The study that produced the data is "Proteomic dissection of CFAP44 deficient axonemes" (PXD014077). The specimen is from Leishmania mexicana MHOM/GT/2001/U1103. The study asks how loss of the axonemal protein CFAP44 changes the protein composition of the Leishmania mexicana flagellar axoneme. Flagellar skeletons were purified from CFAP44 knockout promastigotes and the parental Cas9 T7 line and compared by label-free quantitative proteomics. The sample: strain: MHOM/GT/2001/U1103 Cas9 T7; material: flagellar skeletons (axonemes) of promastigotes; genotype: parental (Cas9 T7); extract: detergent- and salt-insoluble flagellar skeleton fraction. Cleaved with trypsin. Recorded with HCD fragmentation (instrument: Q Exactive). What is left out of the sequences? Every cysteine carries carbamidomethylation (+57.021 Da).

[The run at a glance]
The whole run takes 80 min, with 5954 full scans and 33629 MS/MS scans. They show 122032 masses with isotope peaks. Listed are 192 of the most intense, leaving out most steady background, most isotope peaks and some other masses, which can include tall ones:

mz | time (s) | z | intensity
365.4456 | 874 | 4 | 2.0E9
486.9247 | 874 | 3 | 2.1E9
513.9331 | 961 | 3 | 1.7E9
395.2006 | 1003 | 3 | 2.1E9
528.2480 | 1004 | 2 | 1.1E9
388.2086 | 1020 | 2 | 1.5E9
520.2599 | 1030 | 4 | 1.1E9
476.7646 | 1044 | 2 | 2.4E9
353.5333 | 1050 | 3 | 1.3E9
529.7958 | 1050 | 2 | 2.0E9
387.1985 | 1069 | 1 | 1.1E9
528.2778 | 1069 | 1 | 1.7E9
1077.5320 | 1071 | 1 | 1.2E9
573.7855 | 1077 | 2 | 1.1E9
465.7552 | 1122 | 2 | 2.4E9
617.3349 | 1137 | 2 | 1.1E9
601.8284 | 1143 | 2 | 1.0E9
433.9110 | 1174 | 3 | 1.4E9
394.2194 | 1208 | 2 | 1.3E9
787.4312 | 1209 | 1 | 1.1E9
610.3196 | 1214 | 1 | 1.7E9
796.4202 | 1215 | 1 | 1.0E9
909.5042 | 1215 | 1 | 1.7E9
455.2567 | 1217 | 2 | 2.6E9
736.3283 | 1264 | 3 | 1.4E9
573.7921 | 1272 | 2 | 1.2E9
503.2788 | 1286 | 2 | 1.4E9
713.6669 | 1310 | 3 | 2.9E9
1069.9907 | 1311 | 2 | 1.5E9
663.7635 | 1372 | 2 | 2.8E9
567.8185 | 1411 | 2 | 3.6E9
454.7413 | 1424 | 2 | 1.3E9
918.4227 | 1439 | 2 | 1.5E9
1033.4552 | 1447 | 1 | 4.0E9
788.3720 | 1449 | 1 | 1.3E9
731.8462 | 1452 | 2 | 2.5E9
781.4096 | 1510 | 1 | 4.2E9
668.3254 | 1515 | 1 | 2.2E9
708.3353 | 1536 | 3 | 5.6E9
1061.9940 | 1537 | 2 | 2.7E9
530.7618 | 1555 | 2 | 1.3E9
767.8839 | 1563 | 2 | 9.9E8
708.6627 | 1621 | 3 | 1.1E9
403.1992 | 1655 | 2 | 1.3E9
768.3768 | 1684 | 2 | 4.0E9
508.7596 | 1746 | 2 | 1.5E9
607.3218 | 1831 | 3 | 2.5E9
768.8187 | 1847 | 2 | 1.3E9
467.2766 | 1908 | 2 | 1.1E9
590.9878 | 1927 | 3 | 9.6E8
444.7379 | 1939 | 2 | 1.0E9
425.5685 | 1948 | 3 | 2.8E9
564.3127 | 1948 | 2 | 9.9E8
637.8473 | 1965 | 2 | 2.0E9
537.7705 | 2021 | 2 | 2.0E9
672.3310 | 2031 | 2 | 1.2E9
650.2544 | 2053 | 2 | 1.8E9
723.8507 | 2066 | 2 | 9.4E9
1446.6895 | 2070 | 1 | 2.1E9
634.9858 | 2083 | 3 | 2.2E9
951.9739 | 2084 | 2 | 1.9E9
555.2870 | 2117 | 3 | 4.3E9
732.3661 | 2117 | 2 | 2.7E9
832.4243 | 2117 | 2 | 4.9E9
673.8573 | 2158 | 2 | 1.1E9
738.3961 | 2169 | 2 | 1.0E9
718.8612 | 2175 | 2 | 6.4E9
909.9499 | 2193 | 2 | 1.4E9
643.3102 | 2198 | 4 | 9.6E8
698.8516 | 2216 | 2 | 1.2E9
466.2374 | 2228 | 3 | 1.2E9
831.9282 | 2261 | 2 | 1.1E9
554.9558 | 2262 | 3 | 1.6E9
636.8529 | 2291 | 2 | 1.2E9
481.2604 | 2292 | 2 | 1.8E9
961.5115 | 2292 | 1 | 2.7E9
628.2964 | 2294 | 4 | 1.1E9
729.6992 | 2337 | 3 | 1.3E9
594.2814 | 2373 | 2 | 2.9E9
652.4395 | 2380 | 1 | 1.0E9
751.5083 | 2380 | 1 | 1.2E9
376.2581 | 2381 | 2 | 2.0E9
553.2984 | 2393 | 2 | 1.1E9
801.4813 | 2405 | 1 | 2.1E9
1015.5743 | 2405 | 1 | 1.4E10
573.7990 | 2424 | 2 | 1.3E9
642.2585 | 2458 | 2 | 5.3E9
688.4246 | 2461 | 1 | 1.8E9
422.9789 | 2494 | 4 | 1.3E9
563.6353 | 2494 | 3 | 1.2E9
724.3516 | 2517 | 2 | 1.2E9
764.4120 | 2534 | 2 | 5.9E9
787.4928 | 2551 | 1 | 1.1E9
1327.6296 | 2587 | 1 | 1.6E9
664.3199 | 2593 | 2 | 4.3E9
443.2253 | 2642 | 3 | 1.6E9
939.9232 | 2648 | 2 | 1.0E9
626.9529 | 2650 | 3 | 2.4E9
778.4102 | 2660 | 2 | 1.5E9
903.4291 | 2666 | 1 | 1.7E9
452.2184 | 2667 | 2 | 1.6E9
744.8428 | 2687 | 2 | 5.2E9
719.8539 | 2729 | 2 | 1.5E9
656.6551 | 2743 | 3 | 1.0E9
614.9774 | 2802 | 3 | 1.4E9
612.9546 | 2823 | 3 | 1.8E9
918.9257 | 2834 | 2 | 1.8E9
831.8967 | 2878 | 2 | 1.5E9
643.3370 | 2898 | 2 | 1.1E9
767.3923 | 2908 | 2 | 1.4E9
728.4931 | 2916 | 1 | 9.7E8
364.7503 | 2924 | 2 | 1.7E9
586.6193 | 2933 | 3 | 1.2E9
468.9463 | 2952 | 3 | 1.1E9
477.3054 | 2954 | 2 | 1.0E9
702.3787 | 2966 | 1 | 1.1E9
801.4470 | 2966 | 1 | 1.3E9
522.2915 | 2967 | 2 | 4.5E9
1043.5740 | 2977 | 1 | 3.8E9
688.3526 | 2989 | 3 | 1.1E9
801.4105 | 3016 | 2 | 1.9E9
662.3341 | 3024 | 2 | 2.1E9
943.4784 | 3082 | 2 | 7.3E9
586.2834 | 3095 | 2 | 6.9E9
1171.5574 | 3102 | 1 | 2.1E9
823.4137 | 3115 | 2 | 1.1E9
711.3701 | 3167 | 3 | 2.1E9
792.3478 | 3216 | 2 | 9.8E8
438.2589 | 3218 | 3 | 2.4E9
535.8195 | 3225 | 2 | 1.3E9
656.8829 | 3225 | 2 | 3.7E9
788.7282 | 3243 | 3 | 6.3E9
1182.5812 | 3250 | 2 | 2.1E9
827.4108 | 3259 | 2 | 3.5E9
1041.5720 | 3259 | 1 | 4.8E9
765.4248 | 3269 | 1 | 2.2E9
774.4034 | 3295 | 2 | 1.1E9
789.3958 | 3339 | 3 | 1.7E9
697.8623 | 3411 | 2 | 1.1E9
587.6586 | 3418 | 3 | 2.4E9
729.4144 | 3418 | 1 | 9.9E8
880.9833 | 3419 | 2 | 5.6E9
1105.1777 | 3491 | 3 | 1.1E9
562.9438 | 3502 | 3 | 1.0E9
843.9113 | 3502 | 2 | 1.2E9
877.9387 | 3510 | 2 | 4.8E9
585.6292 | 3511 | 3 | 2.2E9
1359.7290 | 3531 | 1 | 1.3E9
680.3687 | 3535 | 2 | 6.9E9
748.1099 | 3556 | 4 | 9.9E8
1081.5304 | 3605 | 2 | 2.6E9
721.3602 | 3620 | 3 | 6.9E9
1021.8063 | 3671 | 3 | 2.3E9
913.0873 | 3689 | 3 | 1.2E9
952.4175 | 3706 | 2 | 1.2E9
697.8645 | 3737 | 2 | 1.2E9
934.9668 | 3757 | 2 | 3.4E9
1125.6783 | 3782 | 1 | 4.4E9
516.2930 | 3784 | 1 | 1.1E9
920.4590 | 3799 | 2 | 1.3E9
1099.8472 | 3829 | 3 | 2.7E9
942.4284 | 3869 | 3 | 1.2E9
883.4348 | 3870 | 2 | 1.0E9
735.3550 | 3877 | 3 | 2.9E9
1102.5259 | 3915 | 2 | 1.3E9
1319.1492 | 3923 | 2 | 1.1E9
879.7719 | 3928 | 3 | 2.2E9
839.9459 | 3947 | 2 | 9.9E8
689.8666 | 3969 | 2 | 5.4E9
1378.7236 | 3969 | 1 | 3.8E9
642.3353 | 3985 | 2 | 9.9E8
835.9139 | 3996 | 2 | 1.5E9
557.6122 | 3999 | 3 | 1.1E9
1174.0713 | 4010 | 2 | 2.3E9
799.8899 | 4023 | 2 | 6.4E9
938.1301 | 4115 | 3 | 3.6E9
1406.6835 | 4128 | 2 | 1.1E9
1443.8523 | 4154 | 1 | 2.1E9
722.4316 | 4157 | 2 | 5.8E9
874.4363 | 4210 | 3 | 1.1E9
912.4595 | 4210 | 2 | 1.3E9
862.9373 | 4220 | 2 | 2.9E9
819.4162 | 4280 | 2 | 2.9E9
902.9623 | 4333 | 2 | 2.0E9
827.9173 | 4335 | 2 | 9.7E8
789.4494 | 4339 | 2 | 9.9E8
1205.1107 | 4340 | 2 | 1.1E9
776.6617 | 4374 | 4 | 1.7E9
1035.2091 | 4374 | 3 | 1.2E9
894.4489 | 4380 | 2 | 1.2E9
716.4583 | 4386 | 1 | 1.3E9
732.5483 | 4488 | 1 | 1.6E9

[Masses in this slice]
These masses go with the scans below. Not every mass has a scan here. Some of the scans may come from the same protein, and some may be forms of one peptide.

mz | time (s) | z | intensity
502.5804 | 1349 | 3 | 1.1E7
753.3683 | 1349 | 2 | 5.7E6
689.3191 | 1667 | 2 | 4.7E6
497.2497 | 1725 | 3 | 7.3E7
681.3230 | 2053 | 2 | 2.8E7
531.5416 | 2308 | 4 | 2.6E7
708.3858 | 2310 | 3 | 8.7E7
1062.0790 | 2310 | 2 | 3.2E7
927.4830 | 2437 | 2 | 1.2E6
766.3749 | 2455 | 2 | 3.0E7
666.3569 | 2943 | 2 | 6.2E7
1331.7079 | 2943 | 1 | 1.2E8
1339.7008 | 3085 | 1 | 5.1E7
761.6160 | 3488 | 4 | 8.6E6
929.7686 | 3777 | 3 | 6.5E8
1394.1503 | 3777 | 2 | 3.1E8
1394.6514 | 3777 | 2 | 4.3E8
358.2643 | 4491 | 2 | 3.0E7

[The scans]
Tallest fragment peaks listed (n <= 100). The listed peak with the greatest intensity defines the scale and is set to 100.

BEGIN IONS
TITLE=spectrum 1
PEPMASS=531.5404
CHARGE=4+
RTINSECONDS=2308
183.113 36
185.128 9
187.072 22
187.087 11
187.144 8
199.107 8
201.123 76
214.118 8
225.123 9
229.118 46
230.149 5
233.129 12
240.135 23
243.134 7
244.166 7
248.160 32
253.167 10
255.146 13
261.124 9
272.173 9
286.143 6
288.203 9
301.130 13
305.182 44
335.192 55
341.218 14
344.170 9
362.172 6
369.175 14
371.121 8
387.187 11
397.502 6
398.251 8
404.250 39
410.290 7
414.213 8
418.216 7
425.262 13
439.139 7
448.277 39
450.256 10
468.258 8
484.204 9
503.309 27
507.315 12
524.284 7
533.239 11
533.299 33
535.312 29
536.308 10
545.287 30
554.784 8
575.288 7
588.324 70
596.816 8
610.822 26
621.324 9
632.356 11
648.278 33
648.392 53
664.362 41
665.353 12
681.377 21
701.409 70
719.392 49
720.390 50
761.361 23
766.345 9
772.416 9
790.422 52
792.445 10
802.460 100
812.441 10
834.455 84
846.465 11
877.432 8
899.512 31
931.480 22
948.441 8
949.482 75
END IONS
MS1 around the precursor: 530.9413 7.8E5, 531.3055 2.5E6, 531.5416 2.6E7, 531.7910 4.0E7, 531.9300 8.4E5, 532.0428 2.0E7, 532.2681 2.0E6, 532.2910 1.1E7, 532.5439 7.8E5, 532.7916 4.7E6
Assignment: LRGAHEKGEELLASVEVGTK [almost certain, 99%]
From: Paraflagellar rod protein 1D (LMXM_08_29_1760, E9ALP7)
Matched peaks: y2+ +TK = 248.160 | y3+ +G = 305.182 | y4+ +V = 404.250 | y5+ +E = 533.299 | y6+ +V = 632.356 | y7+ +S = 719.392 | y8+ +A = 790.422 | b4+ = 398.251 | b5+ +H = 535.312 | b7+ +EK = 792.445 | b11++ = 610.822 | y2-H2O+ = 230.149 | y8-H2O+ = 772.416 | b2-NH3+ = 253.167 | a5+ = 507.315 | ASVE internal = 387.187

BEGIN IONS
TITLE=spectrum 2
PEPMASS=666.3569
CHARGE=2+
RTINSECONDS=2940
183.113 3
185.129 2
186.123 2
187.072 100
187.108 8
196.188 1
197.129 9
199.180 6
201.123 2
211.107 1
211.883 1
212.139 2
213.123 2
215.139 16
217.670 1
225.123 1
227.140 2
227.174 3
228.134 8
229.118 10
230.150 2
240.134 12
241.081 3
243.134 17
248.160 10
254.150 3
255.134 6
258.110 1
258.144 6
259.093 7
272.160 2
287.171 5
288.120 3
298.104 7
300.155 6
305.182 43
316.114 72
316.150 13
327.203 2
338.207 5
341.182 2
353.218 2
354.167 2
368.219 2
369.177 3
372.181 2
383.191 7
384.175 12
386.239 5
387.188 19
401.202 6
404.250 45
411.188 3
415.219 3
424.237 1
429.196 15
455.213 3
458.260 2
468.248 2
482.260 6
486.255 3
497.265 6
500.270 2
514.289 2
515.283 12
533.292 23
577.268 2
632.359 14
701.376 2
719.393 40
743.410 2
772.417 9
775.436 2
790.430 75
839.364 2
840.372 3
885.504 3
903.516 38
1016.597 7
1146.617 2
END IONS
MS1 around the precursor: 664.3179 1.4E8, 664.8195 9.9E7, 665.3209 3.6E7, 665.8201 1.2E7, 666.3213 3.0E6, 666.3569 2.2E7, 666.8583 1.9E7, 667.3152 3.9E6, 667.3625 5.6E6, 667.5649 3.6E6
Against scan 1, the neutral mass is about 791.43 Da lighter. Recurring here: that scan's y2+, y3+, y4+, y5+, y6+, y7+ and y8+.
Assignment: GEELLASVEVGTK [almost certain, 99%]
From: Paraflagellar rod protein 1D (LMXM_08_29_1760, E9ALP7)
Matched peaks: y2+ +TK = 248.160 | y3+ +G = 305.182 | y4+ +V = 404.250 | y5+ +E = 533.292 | y6+ +V = 632.359 | y7+ +S = 719.393 | y8+ +A = 790.430 | y9+ +L = 903.516 | y10+ +L = 1016.597 | b2+ +GE = 187.072 | b3+ +E = 316.114 | b4+ +L = 429.196 | y2-H2O+ = 230.150 | y3-H2O+ = 287.171 | y4-H2O+ = 386.239 | y5-H2O+ = 515.283 | y7-H2O+ = 701.376 | y8-H2O+ = 772.417 | y9-H2O+ = 885.504 | b3-H2O+ = 298.104 | b4-H2O+ = 411.188 | a3+ = 288.120 | a4+ = 401.202 | LA internal = 185.129 | SV internal = 187.108 | LL-CO internal = 199.180 | VE-CO internal = 201.123 | VE-H2O internal = 211.107 | EL-CO internal = 215.139 | EL-H2O internal = 225.123 | LL internal = 227.174 | VE internal = 229.118 | ASV-H2O internal = 240.134 | EE-H2O internal = 241.081 | EL internal = 243.134 | LAS-H2O internal = 254.150 | ASV internal = 258.144 | EE internal = 259.093 | LAS internal = 272.160 | SVE internal = 316.150 | ASVE internal = 387.188 | SVEV internal = 415.219

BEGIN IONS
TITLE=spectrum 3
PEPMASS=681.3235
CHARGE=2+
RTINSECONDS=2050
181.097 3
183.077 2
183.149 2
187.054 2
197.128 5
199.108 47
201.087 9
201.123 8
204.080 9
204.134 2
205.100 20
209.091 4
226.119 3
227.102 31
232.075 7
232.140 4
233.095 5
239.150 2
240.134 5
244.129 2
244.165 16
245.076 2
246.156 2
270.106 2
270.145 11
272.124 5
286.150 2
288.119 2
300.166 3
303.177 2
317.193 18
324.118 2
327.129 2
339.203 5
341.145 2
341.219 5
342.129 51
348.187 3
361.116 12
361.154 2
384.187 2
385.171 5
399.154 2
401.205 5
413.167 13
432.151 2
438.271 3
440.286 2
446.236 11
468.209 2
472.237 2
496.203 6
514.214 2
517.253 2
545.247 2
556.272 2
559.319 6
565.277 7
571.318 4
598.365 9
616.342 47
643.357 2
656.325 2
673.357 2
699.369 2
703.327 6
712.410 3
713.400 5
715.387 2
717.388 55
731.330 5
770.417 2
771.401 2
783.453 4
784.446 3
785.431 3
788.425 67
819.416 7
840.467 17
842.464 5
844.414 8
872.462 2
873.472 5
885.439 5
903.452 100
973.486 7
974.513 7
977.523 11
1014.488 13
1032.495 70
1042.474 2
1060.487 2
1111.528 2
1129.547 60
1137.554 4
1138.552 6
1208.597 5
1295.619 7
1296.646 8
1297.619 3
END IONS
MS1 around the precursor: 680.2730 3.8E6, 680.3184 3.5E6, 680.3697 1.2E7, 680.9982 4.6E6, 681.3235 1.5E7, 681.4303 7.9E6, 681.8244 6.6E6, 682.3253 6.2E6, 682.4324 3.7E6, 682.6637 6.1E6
Assignment: MTPEDATGLEAAR [almost certain, 99%]
From: Paraflagellar rod protein 1D (LMXM_08_29_1760, E9ALP7)
Matched peaks: y2+ +AR = 246.156 | y3+ +A = 317.193 | y4+ +E = 446.236 | y5+ +L = 559.319 | y6+ +G = 616.342 | y7+ +T = 717.388 | y8+ +A = 788.425 | y9+ +D = 903.452 | y10+ +E = 1032.495 | y11+ +P = 1129.547 | y11++ = 565.277 | b2+ +MT = 233.095 | y3-NH3+ = 300.166 | y8-H2O+ = 770.417 | y8-NH3+ = 771.401 | y9-H2O+ = 885.439 | y10-H2O+ = 1014.488 | y11-H2O+ = 1111.528 | y11-H2O++ = 556.272 | a2+ = 205.100 | TP-H2O internal = 181.097 | EA-H2O internal = 183.077 | TP internal = 199.108 | EA internal = 201.087 | PE-H2O internal = 209.091 | PE internal = 227.102 | ED internal = 245.076 | DAT-H2O internal = 270.106 | EAA internal = 272.124 | DAT internal = 288.119 | PED-H2O internal = 324.118 | PED internal = 342.129 | TGLE internal = 401.205 | PEDA internal = 413.167 | PEDAT internal = 514.214

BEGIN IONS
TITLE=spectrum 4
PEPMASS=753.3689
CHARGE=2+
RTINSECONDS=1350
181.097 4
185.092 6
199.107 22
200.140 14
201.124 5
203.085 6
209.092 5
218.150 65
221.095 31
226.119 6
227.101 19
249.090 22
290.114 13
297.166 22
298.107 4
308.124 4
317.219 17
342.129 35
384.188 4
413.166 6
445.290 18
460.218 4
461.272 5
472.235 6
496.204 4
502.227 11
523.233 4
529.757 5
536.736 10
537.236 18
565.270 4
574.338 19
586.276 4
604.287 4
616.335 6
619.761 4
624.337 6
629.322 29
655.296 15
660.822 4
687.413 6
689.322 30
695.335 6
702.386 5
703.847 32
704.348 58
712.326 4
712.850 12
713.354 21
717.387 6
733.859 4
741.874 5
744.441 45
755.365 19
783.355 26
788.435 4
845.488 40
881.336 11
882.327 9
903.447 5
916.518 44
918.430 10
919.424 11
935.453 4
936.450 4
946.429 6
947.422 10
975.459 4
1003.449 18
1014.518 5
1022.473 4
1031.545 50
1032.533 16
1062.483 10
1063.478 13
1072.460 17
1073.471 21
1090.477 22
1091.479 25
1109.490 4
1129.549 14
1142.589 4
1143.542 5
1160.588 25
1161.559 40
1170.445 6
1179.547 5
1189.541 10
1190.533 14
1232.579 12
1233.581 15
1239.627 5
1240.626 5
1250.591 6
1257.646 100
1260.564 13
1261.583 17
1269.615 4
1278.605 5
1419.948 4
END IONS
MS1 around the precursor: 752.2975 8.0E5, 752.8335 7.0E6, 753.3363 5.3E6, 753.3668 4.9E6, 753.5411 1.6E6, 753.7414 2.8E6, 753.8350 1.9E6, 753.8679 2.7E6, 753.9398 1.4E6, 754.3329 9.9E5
Assignment: M[Oxidation]TPEDATGLEAARK [almost certain, 98%]
From: Paraflagellar rod protein 1D (LMXM_08_29_1760, E9ALP7)
Matched peaks: y4+ = 445.290 | y5+ +E = 574.338 | y6+ +L = 687.413 | y7+ +G = 744.441 | y8+ +T = 845.488 | y9+ +A = 916.518 | y10+ +D = 1031.545 | y11+ +E = 1160.588 | y12+ +P = 1257.646 | y12++ = 629.322 | b2+ +M[Oxidation]T = 249.090 | y10-NH3+ = 1014.518 | y11-H2O+ = 1142.589 | y11-NH3+ = 1143.542 | y12-H2O+ = 1239.627 | y12-NH3+ = 1240.626 | b2-CH4SO+ = 185.092 | a2+ = 221.095 | PED internal = 342.129 | PEDA internal = 413.166

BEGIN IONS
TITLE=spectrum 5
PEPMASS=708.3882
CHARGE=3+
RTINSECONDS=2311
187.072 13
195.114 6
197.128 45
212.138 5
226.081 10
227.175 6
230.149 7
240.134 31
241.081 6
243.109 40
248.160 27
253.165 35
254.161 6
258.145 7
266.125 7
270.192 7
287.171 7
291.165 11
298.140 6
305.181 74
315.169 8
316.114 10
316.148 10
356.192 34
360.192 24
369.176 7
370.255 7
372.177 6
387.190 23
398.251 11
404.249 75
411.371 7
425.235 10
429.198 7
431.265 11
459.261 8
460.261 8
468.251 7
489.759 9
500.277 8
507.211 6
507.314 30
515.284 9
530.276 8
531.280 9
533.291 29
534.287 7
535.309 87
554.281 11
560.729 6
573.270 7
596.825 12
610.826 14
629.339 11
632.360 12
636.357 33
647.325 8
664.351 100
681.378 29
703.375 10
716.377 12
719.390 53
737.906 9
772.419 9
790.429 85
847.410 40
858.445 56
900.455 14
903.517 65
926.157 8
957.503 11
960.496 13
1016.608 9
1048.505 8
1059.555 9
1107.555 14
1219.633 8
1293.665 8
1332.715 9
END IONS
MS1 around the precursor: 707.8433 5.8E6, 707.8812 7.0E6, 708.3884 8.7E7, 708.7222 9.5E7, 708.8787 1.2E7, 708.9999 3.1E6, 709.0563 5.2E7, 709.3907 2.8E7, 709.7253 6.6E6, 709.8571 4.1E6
Same neutral mass as scan 1, at another charge and at about the same time. Shared peaks include scan 1's b11++, y2+, y3+, y4+, y5+, y6+, y7+ and y8+.
Assignment: LRGAHEKGEELLASVEVGTK [almost certain, 99%]
From: Paraflagellar rod protein 1D (LMXM_08_29_1760, E9ALP7)
Matched peaks: y2+ +TK = 248.160 | y3+ +G = 305.181 | y4+ +V = 404.249 | y5+ +E = 533.291 | y6+ +V = 632.360 | y7+ +S = 719.390 | y8+ +A = 790.429 | y9+ +L = 903.517 | y10+ +L = 1016.608 | b2+ +LR = 270.192 | b4+ +GA = 398.251 | b5+ +H = 535.309 | b6+ +E = 664.351 | b8++ +KG = 425.235 | b9++ +E = 489.759 | b10+ +E = 1107.555 | b10++ = 554.281 | b11++ +L = 610.826 | y2-H2O+ = 230.149 | y3-H2O+ = 287.171 | y5-H2O+ = 515.284 | y5-H2O++ = 258.145 | y8-H2O+ = 772.419 | y12-NH3++ = 629.339 | b2-NH3+ = 253.165 | b6-NH3+ = 647.325 | b9-H2O+ = 960.496 | a4+ = 370.255 | a5+ = 507.314 | a6+ = 636.357 | GE internal = 187.072 | LL internal = 227.175 | GAH internal = 266.125 | SVE-H2O internal = 298.140 | GEE internal = 316.114 | SVE internal = 316.148 | EEL internal = 372.177 | ASVE internal = 387.190 | GEEL internal = 429.198

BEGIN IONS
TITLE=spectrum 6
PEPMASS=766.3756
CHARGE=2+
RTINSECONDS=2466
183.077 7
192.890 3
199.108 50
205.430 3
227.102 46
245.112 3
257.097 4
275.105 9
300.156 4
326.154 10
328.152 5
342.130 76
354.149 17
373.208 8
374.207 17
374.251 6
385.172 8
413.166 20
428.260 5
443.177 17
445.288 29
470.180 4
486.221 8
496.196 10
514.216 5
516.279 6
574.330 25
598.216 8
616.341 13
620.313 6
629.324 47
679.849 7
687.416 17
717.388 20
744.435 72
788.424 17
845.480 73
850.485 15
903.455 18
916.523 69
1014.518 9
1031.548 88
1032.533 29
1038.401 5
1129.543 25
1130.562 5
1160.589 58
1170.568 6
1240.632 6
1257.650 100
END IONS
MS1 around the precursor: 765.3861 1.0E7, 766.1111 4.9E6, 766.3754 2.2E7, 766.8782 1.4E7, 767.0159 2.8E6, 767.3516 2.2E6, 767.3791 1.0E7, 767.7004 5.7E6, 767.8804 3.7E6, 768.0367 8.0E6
Against scan 4, this peptide measures about 26.01 Da heavier. Shared peaks include that scan's y6+, y7+, y8+, y9+, y10+, y11+, y12+ and y12++. Moved by the same mass: scan 4's b2+ to 275.105.
Assignment: [Acetyl]-MTPEDATGLEAARK [almost certain, 99%]
From: Paraflagellar rod protein 1D (LMXM_08_29_1760, E9ALP7)
Matched peaks: y3+ +ARK = 374.251 | y4+ +A = 445.288 | y5+ +E = 574.330 | y6+ +L = 687.416 | y7+ +G = 744.435 | y8+ +T = 845.480 | y9+ +A = 916.523 | y10+ +D = 1031.548 | y10++ = 516.279 | y11+ +E = 1160.589 | y12+ +P = 1257.650 | y12++ = 629.324 | y13++ +T = 679.849 | b2+ +[Acetyl]-MT = 275.105 | y4-NH3+ = 428.260 | y10-NH3+ = 1014.518 | b2-H2O+ = 257.097 | b3-H2O+ = 354.149 | b5-H2O+ = 598.216 | TP internal = 199.108 | PE internal = 227.102 | GLE internal = 300.156 | TPE internal = 328.152 | PED internal = 342.130 | PEDA internal = 413.166 | TPED internal = 443.177 | PEDAT internal = 514.216

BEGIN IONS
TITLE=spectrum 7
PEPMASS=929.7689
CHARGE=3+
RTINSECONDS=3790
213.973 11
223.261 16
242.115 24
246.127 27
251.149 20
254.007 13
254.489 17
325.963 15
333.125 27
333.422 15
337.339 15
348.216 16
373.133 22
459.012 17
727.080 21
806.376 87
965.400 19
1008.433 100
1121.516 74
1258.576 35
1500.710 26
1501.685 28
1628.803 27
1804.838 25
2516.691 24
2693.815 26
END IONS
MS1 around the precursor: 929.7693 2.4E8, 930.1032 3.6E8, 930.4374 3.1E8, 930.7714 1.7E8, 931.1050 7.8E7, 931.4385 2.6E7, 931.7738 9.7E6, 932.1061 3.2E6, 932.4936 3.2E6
Assignment: TACLENEELVQELHISDWSETQR [highly likely, 90%]
From: Paraflagellar rod protein 1D (LMXM_08_29_1760, E9ALP7)
Matched peaks: y6+ = 806.376 | y8+ +SD = 1008.433 | y9+ +I = 1121.516 | y10+ +H = 1258.576 | y12+ +EL = 1500.710 | b3+ +TAC = 333.125 | LH internal = 251.149 | ENE internal = 373.133

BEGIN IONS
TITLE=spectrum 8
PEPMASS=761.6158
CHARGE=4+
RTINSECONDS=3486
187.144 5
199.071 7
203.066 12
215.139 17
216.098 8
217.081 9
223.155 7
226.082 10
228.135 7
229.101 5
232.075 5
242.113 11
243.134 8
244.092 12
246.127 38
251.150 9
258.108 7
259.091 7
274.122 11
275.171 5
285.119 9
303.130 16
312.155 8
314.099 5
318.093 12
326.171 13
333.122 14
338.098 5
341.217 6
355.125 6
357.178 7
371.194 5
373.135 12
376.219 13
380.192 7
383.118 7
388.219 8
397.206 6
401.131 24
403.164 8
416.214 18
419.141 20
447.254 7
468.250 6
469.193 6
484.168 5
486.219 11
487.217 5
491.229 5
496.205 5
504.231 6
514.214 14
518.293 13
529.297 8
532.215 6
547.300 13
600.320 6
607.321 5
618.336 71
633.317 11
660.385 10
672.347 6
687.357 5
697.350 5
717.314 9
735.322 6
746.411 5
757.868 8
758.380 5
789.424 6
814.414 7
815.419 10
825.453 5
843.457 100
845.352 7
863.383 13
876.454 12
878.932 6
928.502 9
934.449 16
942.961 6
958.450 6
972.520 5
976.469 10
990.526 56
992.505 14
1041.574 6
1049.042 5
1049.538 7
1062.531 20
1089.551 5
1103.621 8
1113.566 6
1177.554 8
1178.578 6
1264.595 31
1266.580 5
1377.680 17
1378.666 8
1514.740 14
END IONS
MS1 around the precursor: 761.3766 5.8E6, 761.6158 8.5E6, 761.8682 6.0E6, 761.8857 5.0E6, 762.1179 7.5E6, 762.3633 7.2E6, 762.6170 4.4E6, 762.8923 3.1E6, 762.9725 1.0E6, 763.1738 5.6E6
Relative to scan 7, the neutral mass is about 256.15 Da heavier. Shared peaks include that scan's b3+. Moved by the same mass: scan 7's y6+ to 1062.531 (y8+ here), y8+ to 1264.595 (y10+ here), y9+ to 1377.680 (y11+ here), y10+ to 1514.740 (y12+ here).
Assignment: TACLENEELVQELHISDWSETQRQK [almost certain, 99%]
From: Paraflagellar rod protein 1D (LMXM_08_29_1760, E9ALP7)
Matched peaks: y2+ +QK = 275.171 | y5+ +TQR = 660.385 | y6+ +E = 789.424 | y7+ +S = 876.454 | y8+ +W = 1062.531 | y9+ +D = 1177.554 | y10+ +S = 1264.595 | y11+ +I = 1377.680 | y12+ +H = 1514.740 | y12++ = 757.868 | y13++ +L = 814.414 | y14++ +E = 878.932 | y15++ +Q = 942.961 | y16++ +V = 992.505 | y17++ +L = 1049.042 | y18++ +E = 1113.566 | b3+ +TAC = 333.122 | y15-NH3++ = 934.449 | y17++ isotope = 1049.538
Probable co-eluting peptide: SDDTLFPLDAATGAK (2+, m/z 761.38): b2+ = 203.066 | b3+ = 318.093 | y4+ = 376.219 | b4+ = 419.141 | y5+ = 447.254 | y6+ = 518.293 | y7+ = 633.317 | y9+ = 843.457 | y10+ = 990.526

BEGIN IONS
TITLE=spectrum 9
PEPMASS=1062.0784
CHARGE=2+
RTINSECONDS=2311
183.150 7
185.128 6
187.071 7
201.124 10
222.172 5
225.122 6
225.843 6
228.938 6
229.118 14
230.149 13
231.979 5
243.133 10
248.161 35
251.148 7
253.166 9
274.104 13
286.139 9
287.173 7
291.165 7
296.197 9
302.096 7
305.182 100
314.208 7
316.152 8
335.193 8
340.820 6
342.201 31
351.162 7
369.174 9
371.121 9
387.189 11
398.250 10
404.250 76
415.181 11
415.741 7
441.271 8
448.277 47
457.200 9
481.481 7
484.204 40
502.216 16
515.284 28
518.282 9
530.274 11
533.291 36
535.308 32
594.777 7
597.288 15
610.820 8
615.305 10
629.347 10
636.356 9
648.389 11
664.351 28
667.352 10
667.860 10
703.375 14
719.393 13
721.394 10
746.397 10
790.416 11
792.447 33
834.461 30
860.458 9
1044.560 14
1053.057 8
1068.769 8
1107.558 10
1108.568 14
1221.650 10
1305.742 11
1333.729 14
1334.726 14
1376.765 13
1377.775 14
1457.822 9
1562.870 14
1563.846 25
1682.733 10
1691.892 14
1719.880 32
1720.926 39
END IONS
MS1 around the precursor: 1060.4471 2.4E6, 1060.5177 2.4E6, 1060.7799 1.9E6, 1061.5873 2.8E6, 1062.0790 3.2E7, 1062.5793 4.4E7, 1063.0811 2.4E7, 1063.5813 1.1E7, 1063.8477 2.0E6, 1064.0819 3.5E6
Same neutral mass as scan 5, at another charge and at about the same time. Recurring here: scan 5's b10+, b11++, y2+, y3+, y4+, y5+, y7+ and y8+.
Assignment: LRGAHEKGEELLASVEVGTK [almost certain, 99%]
From: Paraflagellar rod protein 1D (LMXM_08_29_1760, E9ALP7)
Matched peaks: y2+ +TK = 248.161 | y3+ +G = 305.182 | y4+ +V = 404.250 | y5+ +E = 533.291 | y7+ +SV = 719.393 | y8+ +A = 790.416 | b4+ = 398.250 | b5+ +H = 535.308 | b6+ +E = 664.351 | b7+ +K = 792.447 | b10+ +GEE = 1107.558 | b11++ +L = 610.820 | b12+ +L = 1333.729 | b12++ = 667.352 | b14++ +AS = 746.397 | b16+ +VE = 1719.880 | b16++ = 860.458 | y2-H2O+ = 230.149 | y3-H2O+ = 287.173 | y5-H2O+ = 515.284 | y14-H2O++ = 721.394 | b2-NH3+ = 253.166 | b5-NH3+ = 518.282 | a6+ = 636.356 | a16+ = 1691.892 | precursor-H2O++ = 1053.057 | LA internal = 185.128 | GE internal = 187.071 | VE-CO internal = 201.124 | EL-H2O internal = 225.122 | VE internal = 229.118 | EL internal = 243.133 | EVG internal = 286.139 | SVE internal = 316.152 | ASVE internal = 387.189 | b12++ isotope = 667.860 | b10+ isotope = 1108.568 | b12+ isotope = 1334.726

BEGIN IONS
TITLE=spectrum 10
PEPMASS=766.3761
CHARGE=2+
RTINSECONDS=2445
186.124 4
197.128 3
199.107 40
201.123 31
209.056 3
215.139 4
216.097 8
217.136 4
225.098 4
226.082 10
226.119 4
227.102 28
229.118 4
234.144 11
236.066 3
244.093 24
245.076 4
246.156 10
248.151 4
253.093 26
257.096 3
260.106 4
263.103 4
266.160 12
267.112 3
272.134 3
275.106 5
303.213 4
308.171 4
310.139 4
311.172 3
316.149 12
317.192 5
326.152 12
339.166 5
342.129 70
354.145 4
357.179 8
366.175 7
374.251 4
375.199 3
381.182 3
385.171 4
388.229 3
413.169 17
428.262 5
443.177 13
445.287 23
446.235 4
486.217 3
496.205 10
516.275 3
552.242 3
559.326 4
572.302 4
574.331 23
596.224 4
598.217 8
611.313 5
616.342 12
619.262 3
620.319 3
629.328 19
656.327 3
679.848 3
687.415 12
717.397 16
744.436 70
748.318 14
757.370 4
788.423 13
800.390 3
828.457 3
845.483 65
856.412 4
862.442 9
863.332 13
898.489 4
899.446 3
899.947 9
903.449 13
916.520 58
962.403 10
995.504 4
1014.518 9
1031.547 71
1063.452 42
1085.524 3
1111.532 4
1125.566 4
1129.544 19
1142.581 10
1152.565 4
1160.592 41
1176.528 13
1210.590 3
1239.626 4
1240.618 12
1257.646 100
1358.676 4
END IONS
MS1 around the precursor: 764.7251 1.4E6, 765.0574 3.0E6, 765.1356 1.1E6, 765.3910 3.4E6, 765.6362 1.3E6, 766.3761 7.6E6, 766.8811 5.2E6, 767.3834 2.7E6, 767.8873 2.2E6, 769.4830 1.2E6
Same precursor as scan 6 and at about the same time. Shared peaks include that scan's y8+, y9+, y10+, y10++, y11+, y12+, y12++ and y13++.
Assignment: [Acetyl]-MTPEDATGLEAARK [almost certain, 99%]
From: Paraflagellar rod protein 1D (LMXM_08_29_1760, E9ALP7)
Matched peaks: y2+ +RK = 303.213 | y3+ +A = 374.251 | y4+ +A = 445.287 | y5+ +E = 574.331 | y6+ +L = 687.415 | y7+ +G = 744.436 | y8+ +T = 845.483 | y9+ +A = 916.520 | y10+ +D = 1031.547 | y10++ = 516.275 | y11+ +E = 1160.592 | y12+ +P = 1257.646 | y12++ = 629.328 | y13++ +T = 679.848 | b2+ +[Acetyl]-MT = 275.106 | y4-NH3+ = 428.262 | y8-NH3+ = 828.457 | y10-NH3+ = 1014.518 | y11-H2O+ = 1142.581 | y12-H2O+ = 1239.626 | y12-NH3+ = 1240.618 | y12-H2O++ = 620.319 | b2-H2O+ = 257.096 | b3-H2O+ = 354.145 | b5-H2O+ = 598.217 | precursor-H2O++ = 757.370 | TP internal = 199.107 | PE internal = 227.102 | ED internal = 245.076 | PED internal = 342.129 | PEDA internal = 413.169 | TPED internal = 443.177

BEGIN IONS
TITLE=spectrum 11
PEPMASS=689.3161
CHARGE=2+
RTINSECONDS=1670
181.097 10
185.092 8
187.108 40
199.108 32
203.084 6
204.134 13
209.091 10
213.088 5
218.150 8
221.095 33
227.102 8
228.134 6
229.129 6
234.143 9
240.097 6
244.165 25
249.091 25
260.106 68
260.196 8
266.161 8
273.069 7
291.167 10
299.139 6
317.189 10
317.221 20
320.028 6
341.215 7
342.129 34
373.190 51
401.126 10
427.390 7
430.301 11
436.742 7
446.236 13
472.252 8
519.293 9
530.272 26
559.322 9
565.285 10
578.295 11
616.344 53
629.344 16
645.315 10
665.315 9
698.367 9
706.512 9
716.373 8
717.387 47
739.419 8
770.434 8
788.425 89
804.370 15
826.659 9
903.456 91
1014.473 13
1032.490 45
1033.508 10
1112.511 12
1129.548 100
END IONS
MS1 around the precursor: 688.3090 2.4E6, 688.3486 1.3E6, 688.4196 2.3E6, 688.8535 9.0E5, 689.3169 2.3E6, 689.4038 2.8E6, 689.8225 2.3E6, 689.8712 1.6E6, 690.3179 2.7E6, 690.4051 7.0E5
Compared with scan 3, this peptide measures about 15.99 Da heavier. The peaks in common include scan 3's y5+, y6+, y7+, y8+, y9+, y10+, y11+ and y11++.
Assignment: M[Oxidation]TPEDATGLEAAR [highly likely, 90%]
From: Paraflagellar rod protein 1D (LMXM_08_29_1760, E9ALP7)
Matched peaks: y3+ +AAR = 317.189 | y4+ +E = 446.236 | y5+ +L = 559.322 | y6+ +G = 616.344 | y7+ +T = 717.387 | y8+ +A = 788.425 | y9+ +D = 903.456 | y10+ +E = 1032.490 | y11+ +P = 1129.548 | y11++ = 565.285 | b2+ +M[Oxidation]T = 249.091 | y2-NH3+ = 229.129 | y10-H2O+ = 1014.473 | y11-NH3+ = 1112.511 | b2-CH4SO+ = 185.092 | a2+ = 221.095 | TP-H2O internal = 181.097 | TP internal = 199.108 | PE-H2O internal = 209.091 | PE internal = 227.102 | PED internal = 342.129

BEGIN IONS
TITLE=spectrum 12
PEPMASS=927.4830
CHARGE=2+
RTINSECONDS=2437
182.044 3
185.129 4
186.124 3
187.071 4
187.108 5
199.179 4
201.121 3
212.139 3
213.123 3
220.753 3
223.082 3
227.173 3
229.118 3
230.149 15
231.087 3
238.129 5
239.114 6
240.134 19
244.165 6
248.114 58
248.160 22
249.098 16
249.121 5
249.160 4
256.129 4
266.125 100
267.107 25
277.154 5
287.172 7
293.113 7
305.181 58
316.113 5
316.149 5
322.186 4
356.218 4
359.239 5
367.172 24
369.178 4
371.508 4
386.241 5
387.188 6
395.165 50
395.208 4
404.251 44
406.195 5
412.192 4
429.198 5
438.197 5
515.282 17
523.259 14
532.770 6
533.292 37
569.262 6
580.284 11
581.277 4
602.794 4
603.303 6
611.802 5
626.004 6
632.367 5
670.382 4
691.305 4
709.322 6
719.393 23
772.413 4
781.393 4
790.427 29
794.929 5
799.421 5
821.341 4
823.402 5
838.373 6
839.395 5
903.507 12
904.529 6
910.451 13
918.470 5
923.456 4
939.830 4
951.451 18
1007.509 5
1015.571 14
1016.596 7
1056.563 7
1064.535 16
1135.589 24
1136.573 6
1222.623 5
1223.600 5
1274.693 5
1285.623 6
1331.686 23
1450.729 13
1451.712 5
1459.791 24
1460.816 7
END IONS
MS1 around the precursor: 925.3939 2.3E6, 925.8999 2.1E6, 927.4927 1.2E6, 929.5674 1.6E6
Relative to scan 1, this peptide measures about 269.18 Da lighter. The peaks in common include scan 1's y2+, y3+, y4+, y5+, y6+, y7+ and y8+. Moved by the same mass: scan 1's b5+ to 266.125 (b3+ here), b7+ to 523.259 (b5+ here).
Assignment: GAHEKGEELLASVEVGTK [almost certain, 99%]
From: Paraflagellar rod protein 1D (LMXM_08_29_1760, E9ALP7)
Matched peaks: y2+ +TK = 248.160 | y3+ +G = 305.181 | y4+ +V = 404.251 | y5+ +E = 533.292 | y6+ +V = 632.367 | y7+ +S = 719.393 | y8+ +A = 790.427 | y9+ +L = 903.507 | y10+ +L = 1016.596 | y12+ +EE = 1274.693 | y13+ +G = 1331.686 | y14+ +K = 1459.791 | y15++ +E = 794.929 | b3+ +GAH = 266.125 | b4+ +E = 395.165 | b5+ +K = 523.259 | b6+ +G = 580.284 | b7+ +E = 709.322 | b8+ +E = 838.373 | b9+ +L = 951.451 | b10+ +L = 1064.535 | b10++ = 532.770 | b11+ +A = 1135.589 | b12+ +S = 1222.623 | b12++ = 611.802 | b14+ +VE = 1450.729 | y2-H2O+ = 230.149 | y3-H2O+ = 287.172 | y4-H2O+ = 386.241 | y5-H2O+ = 515.282 | y8-H2O+ = 772.413 | b3-H2O+ = 248.114 | b7-H2O+ = 691.305 | b8-NH3+ = 821.341 | b12-H2O++ = 602.794 | b12-NH3++ = 603.303 | a3+ = 238.129 | a4+ = 367.172 | a9+ = 923.456 | precursor-H2O++ = 918.470 | LA internal = 185.129 | KG internal = 186.124 | GE internal = 187.071 | SV internal = 187.108 | VE-CO internal = 201.121 | VE internal = 229.118 | HE-CO internal = 239.114 | HE-H2O internal = 249.098 | HE internal = 267.107 | GEE internal = 316.113 | SVE internal = 316.149 | ELL internal = 356.218 | ASVE internal = 387.188 | GEEL internal = 429.198

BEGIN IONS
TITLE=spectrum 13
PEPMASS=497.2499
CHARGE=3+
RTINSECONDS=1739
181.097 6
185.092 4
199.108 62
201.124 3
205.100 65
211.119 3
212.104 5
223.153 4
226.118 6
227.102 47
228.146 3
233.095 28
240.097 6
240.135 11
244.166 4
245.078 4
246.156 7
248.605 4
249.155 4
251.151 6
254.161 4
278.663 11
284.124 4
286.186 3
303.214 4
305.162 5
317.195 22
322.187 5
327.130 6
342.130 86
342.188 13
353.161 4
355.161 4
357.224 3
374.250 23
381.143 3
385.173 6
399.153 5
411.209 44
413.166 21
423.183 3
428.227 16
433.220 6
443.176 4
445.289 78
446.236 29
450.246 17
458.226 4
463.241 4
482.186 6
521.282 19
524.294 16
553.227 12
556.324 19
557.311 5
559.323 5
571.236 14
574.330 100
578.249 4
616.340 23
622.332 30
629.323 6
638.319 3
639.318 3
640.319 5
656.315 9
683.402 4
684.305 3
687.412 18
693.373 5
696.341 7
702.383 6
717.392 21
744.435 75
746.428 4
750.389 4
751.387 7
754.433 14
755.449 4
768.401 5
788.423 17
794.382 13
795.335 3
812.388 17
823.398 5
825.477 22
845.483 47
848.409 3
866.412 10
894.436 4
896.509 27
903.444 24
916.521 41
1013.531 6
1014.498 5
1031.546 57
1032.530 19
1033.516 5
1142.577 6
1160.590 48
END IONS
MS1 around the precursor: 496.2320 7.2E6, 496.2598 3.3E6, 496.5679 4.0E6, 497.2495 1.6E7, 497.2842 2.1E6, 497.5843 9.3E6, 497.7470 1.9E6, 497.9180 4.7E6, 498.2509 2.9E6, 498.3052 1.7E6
Against scan 4, this peptide measures about 16.00 Da lighter. Shared peaks include that scan's y5+, y6+, y7+, y8+, y9+, y10+, y11+ and y12++. Moved by the same mass: scan 4's b2+ to 233.095.
Assignment: MTPEDATGLEAARK [almost certain, 99%]
From: Paraflagellar rod protein 1D (LMXM_08_29_1760, E9ALP7)
Matched peaks: y2+ +RK = 303.214 | y3+ +A = 374.250 | y4+ +A = 445.289 | y5+ +E = 574.330 | y6+ +L = 687.412 | y7+ +G = 744.435 | y8+ +T = 845.483 | y9+ +A = 916.521 | y10+ +D = 1031.546 | y11+ +E = 1160.590 | y12++ +P = 629.323 | b2+ +MT = 233.095 | y2-NH3+ = 286.186 | y3-NH3+ = 357.224 | y5-H2O+ = 556.324 | y5-H2O++ = 278.663 | y9-NH3++ = 450.246 | y10-H2O+ = 1013.531 | y11-H2O+ = 1142.577 | a2+ = 205.100 | TP-H2O internal = 181.097 | TP internal = 199.108 | PE internal = 227.102 | AR internal = 228.146 | ED internal = 245.078 | PED internal = 342.130 | PEDA internal = 413.166 | EAAR internal = 428.227 | TPED internal = 443.176 | PEDATG internal = 571.236

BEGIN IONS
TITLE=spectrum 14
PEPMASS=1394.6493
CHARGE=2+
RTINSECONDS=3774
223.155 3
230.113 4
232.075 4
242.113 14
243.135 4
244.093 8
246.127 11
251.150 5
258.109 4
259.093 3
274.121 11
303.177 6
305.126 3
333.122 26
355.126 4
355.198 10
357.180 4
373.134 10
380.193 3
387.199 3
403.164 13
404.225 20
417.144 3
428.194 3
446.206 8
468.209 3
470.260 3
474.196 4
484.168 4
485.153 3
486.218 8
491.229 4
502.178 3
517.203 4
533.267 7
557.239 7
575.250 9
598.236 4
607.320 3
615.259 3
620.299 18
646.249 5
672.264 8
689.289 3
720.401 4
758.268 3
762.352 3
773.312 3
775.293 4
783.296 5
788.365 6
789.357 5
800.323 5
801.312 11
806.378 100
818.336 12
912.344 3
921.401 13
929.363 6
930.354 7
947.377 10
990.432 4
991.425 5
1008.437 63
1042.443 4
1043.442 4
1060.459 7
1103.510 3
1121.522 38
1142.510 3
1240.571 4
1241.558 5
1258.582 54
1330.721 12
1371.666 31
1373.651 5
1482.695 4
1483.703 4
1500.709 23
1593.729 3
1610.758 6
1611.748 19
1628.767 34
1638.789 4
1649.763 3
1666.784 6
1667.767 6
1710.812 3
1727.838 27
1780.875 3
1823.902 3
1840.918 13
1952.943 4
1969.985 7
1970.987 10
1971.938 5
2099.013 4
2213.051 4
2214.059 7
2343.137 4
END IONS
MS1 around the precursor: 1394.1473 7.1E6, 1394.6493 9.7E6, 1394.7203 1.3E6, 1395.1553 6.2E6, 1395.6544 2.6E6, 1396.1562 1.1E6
Assignment: TACLENEELVQELHISDWSETQR with an M+1 precursor [almost certain, 99%]
From: Paraflagellar rod protein 1D (LMXM_08_29_1760, E9ALP7)
Matched peaks: y2+ +QR = 303.177 | y3+ +T = 404.225 | y4+ +E = 533.267 | y5+ +S = 620.299 | y6+ +W = 806.378 | y7+ +D = 921.401 | y8+ +S = 1008.437 | y9+ +I = 1121.522 | y10+ +H = 1258.582 | y11+ +L = 1371.666 | y12+ +E = 1500.709 | y13+ +Q = 1628.767 | y14+ +V = 1727.838 | y15+ +L = 1840.918 | y17+ +EE = 2099.013 | y18+ +N = 2213.051 | b3+ +TAC = 333.122 | b4+ +L = 446.206 | b5+ +E = 575.250 | b6+ +N = 689.289 | b7+ +E = 818.336 | b8+ +E = 947.377 | b9+ +L = 1060.459 | b14+ = 1666.784 | y3-NH3+ = 387.199 | y6-H2O+ = 788.365 | y6-NH3+ = 789.357 | y8-H2O+ = 990.432 | y9-H2O+ = 1103.510 | y10-H2O+ = 1240.571 | y10-NH3+ = 1241.558 | y12-H2O+ = 1482.695 | y13-H2O+ = 1610.758 | y13-NH3+ = 1611.748 | y14-NH3+ = 1710.812 | y15-NH3+ = 1823.902 | y16-NH3+ = 1952.943 | b4-H2O+ = 428.194 | b5-H2O+ = 557.239 | b6-NH3+ = 672.264 | b7-H2O+ = 800.323 | b7-NH3+ = 801.312 | b8-H2O+ = 929.363 | b8-NH3+ = 930.354 | b9-H2O+ = 1042.443 | b9-NH3+ = 1043.442 | b10-NH3+ = 1142.510 | a3+ = 305.126 | a14+ = 1638.789 | LH-CO internal = 223.155 | TQ internal = 230.113 | AC internal = 232.075 | LE internal = 243.135 | EN internal = 244.093 | CL-CO internal = 246.127 | LH internal = 251.150 | QE internal = 258.109 | EE internal = 259.093 | CL internal = 274.121 | ENE-H2O internal = 355.126 | ENE internal = 373.134 | ELH internal = 380.193 | CLE internal = 403.164 | ELVQ internal = 470.260 | LENE internal = 486.218 | ENEE internal = 502.178 | CLEN internal = 517.203 | y12-H2O+ isotope = 1483.703 | y18+ isotope = 2214.059

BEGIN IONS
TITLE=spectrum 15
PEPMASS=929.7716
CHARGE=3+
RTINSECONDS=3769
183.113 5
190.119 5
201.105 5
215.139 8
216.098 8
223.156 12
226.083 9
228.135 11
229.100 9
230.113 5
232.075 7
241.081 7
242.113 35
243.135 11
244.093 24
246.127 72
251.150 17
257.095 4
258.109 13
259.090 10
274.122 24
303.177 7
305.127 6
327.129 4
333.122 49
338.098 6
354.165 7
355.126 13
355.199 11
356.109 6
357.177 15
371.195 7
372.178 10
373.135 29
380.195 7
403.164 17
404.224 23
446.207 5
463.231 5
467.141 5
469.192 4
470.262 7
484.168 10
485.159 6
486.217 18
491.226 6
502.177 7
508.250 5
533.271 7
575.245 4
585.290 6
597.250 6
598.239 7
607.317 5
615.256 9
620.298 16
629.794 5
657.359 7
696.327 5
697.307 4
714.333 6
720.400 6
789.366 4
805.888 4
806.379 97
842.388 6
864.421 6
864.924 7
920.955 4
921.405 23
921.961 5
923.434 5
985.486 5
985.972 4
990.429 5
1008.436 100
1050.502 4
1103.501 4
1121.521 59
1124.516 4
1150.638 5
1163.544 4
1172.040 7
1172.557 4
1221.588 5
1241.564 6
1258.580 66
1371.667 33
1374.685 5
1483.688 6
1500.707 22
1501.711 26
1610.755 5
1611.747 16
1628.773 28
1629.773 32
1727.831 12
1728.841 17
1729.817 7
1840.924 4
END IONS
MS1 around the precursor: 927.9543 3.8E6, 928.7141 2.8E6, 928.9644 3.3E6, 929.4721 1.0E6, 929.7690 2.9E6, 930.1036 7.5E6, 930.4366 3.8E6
Same precursor as scan 7 and at about the same time. Recurring here: that scan's b3+, y6+, y8+, y9+, y10+ and y12+.
Assignment: TACLENEELVQELHISDWSETQR [almost certain, 99%]
From: Paraflagellar rod protein 1D (LMXM_08_29_1760, E9ALP7)
Matched peaks: y2+ +QR = 303.177 | y3+ +T = 404.224 | y4+ +E = 533.271 | y5+ +S = 620.298 | y6+ +W = 806.379 | y7+ +D = 921.405 | y8+ +S = 1008.436 | y9+ +I = 1121.521 | y10+ +H = 1258.580 | y10++ = 629.794 | y11+ +L = 1371.667 | y12+ +E = 1500.707 | y13+ +Q = 1628.773 | y14+ +V = 1727.831 | y14++ = 864.421 | y15+ +L = 1840.924 | y15++ = 920.955 | y16++ +E = 985.486 | b3+ +TAC = 333.122 | b4+ +L = 446.207 | b5+ +E = 575.245 | y8-H2O+ = 990.429 | y9-H2O+ = 1103.501 | y10-NH3+ = 1241.564 | y12-NH3+ = 1483.688 | y13-H2O+ = 1610.755 | y13-NH3+ = 1611.747 | y13-H2O++ = 805.888 | a3+ = 305.127 | LE-CO internal = 215.139 | EN-CO internal = 216.098 | LH-CO internal = 223.156 | EN-H2O internal = 226.083 | VQ internal = 228.135 | TQ internal = 230.113 | AC internal = 232.075 | EE-H2O internal = 241.081 | LE internal = 243.135 | EN internal = 244.093 | CL-CO internal = 246.127 | LH internal = 251.150 | QE internal = 258.109 | EE internal = 259.090 | CL internal = 274.122 | EEL-H2O internal = 354.165 | ENE-H2O internal = 355.126 | LEN internal = 357.177 | QEL internal = 371.195 | EEL internal = 372.178 | ENE internal = 373.135 | ELH internal = 380.195 | CLE internal = 403.164 | ELVQ internal = 470.262 | LENE internal = 486.217 | ENEE internal = 502.177 | QELH internal = 508.250 | y14++ isotope = 864.924 | y12+ isotope = 1501.711 | y13+ isotope = 1629.773 | y14+ isotope = 1728.841

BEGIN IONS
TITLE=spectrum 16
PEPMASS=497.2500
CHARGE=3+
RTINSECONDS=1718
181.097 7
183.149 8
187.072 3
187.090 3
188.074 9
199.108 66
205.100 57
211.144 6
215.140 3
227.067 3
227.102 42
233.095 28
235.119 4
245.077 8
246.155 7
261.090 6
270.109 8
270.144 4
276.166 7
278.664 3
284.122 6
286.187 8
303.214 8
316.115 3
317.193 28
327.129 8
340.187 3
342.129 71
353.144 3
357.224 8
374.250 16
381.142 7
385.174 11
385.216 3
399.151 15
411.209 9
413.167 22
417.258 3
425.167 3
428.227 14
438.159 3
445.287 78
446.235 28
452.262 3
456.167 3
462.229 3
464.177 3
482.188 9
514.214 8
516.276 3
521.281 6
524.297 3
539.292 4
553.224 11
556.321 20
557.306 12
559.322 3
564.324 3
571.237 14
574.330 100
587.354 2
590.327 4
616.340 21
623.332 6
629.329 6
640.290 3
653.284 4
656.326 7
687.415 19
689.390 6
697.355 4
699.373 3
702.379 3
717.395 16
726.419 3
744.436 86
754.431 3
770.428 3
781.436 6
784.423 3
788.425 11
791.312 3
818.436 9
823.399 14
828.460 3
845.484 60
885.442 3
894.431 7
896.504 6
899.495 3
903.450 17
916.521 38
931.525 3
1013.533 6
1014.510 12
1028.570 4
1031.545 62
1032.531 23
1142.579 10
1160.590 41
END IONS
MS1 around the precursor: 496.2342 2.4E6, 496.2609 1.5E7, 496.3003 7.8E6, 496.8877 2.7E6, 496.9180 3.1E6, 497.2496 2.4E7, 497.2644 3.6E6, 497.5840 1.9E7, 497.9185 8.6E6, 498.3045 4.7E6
Same precursor as scan 13 and at about the same time. Recurring here: scan 13's y5+, y6+, y7+, y8+, y9+, y10+, y11+ and y12++.
Assignment: MTPEDATGLEAARK [almost certain, 99%]
From: Paraflagellar rod protein 1D (LMXM_08_29_1760, E9ALP7)
Matched peaks: y2+ +RK = 303.214 | y3+ +A = 374.250 | y4+ +A = 445.287 | y5+ +E = 574.330 | y6+ +L = 687.415 | y7+ +G = 744.436 | y8+ +T = 845.484 | y9+ +A = 916.521 | y10+ +D = 1031.545 | y10++ = 516.276 | y11+ +E = 1160.590 | y12++ +P = 629.329 | b2+ +MT = 233.095 | y2-NH3+ = 286.187 | y3-NH3+ = 357.224 | y5-H2O+ = 556.321 | y5-NH3+ = 557.306 | y5-H2O++ = 278.664 | y7-H2O+ = 726.419 | y8-NH3+ = 828.460 | y9-NH3+ = 899.495 | y10-H2O+ = 1013.533 | y11-H2O+ = 1142.579 | a2+ = 205.100 | TP-H2O internal = 181.097 | DA internal = 187.072 | TP internal = 199.108 | ED-H2O internal = 227.067 | PE internal = 227.102 | ED internal = 245.077 | EDA internal = 316.115 | PED internal = 342.129 | PEDA internal = 413.167 | EAAR internal = 428.227 | PEDAT internal = 514.214 | PEDATG internal = 571.237

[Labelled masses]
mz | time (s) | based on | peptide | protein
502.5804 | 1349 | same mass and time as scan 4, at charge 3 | M[Oxidation]TPEDATGLEAARK | Paraflagellar rod protein 1D (E9ALP7)
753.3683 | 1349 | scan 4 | M[Oxidation]TPEDATGLEAARK | Paraflagellar rod protein 1D (E9ALP7)
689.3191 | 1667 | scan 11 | M[Oxidation]TPEDATGLEAAR | Paraflagellar rod protein 1D (E9ALP7)
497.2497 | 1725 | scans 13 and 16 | MTPEDATGLEAARK | Paraflagellar rod protein 1D (E9ALP7)
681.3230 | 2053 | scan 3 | MTPEDATGLEAAR | Paraflagellar rod protein 1D (E9ALP7)
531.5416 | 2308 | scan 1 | LRGAHEKGEELLASVEVGTK | Paraflagellar rod protein 1D (E9ALP7)
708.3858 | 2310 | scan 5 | LRGAHEKGEELLASVEVGTK | Paraflagellar rod protein 1D (E9ALP7)
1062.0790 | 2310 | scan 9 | LRGAHEKGEELLASVEVGTK | Paraflagellar rod protein 1D (E9ALP7)
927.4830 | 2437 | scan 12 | GAHEKGEELLASVEVGTK | Paraflagellar rod protein 1D (E9ALP7)
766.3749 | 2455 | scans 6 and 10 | [Acetyl]-MTPEDATGLEAARK | Paraflagellar rod protein 1D (E9ALP7)
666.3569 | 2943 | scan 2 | GEELLASVEVGTK | Paraflagellar rod protein 1D (E9ALP7)
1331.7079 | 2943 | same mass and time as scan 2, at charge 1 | GEELLASVEVGTK | Paraflagellar rod protein 1D (E9ALP7)
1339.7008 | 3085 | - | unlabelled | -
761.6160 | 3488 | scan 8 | TACLENEELVQELHISDWSETQRQK | Paraflagellar rod protein 1D (E9ALP7)
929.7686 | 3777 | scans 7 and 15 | TACLENEELVQELHISDWSETQR | Paraflagellar rod protein 1D (E9ALP7)
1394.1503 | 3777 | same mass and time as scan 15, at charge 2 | TACLENEELVQELHISDWSETQR | Paraflagellar rod protein 1D (E9ALP7)
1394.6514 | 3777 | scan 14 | TACLENEELVQELHISDWSETQR with an M+1 precursor | Paraflagellar rod protein 1D (E9ALP7)
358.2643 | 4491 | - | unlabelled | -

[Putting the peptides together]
- Scans 1, 2, 3, 4, 5, 6, 7, 8, 9, 10, 11, 12, 13, 14, 15 and 16: 7 peptides of Paraflagellar rod protein 1D (LMXM_08_29_1760, E9ALP7). These scans cover residues 2-15 and 25-69 of its 595 residues.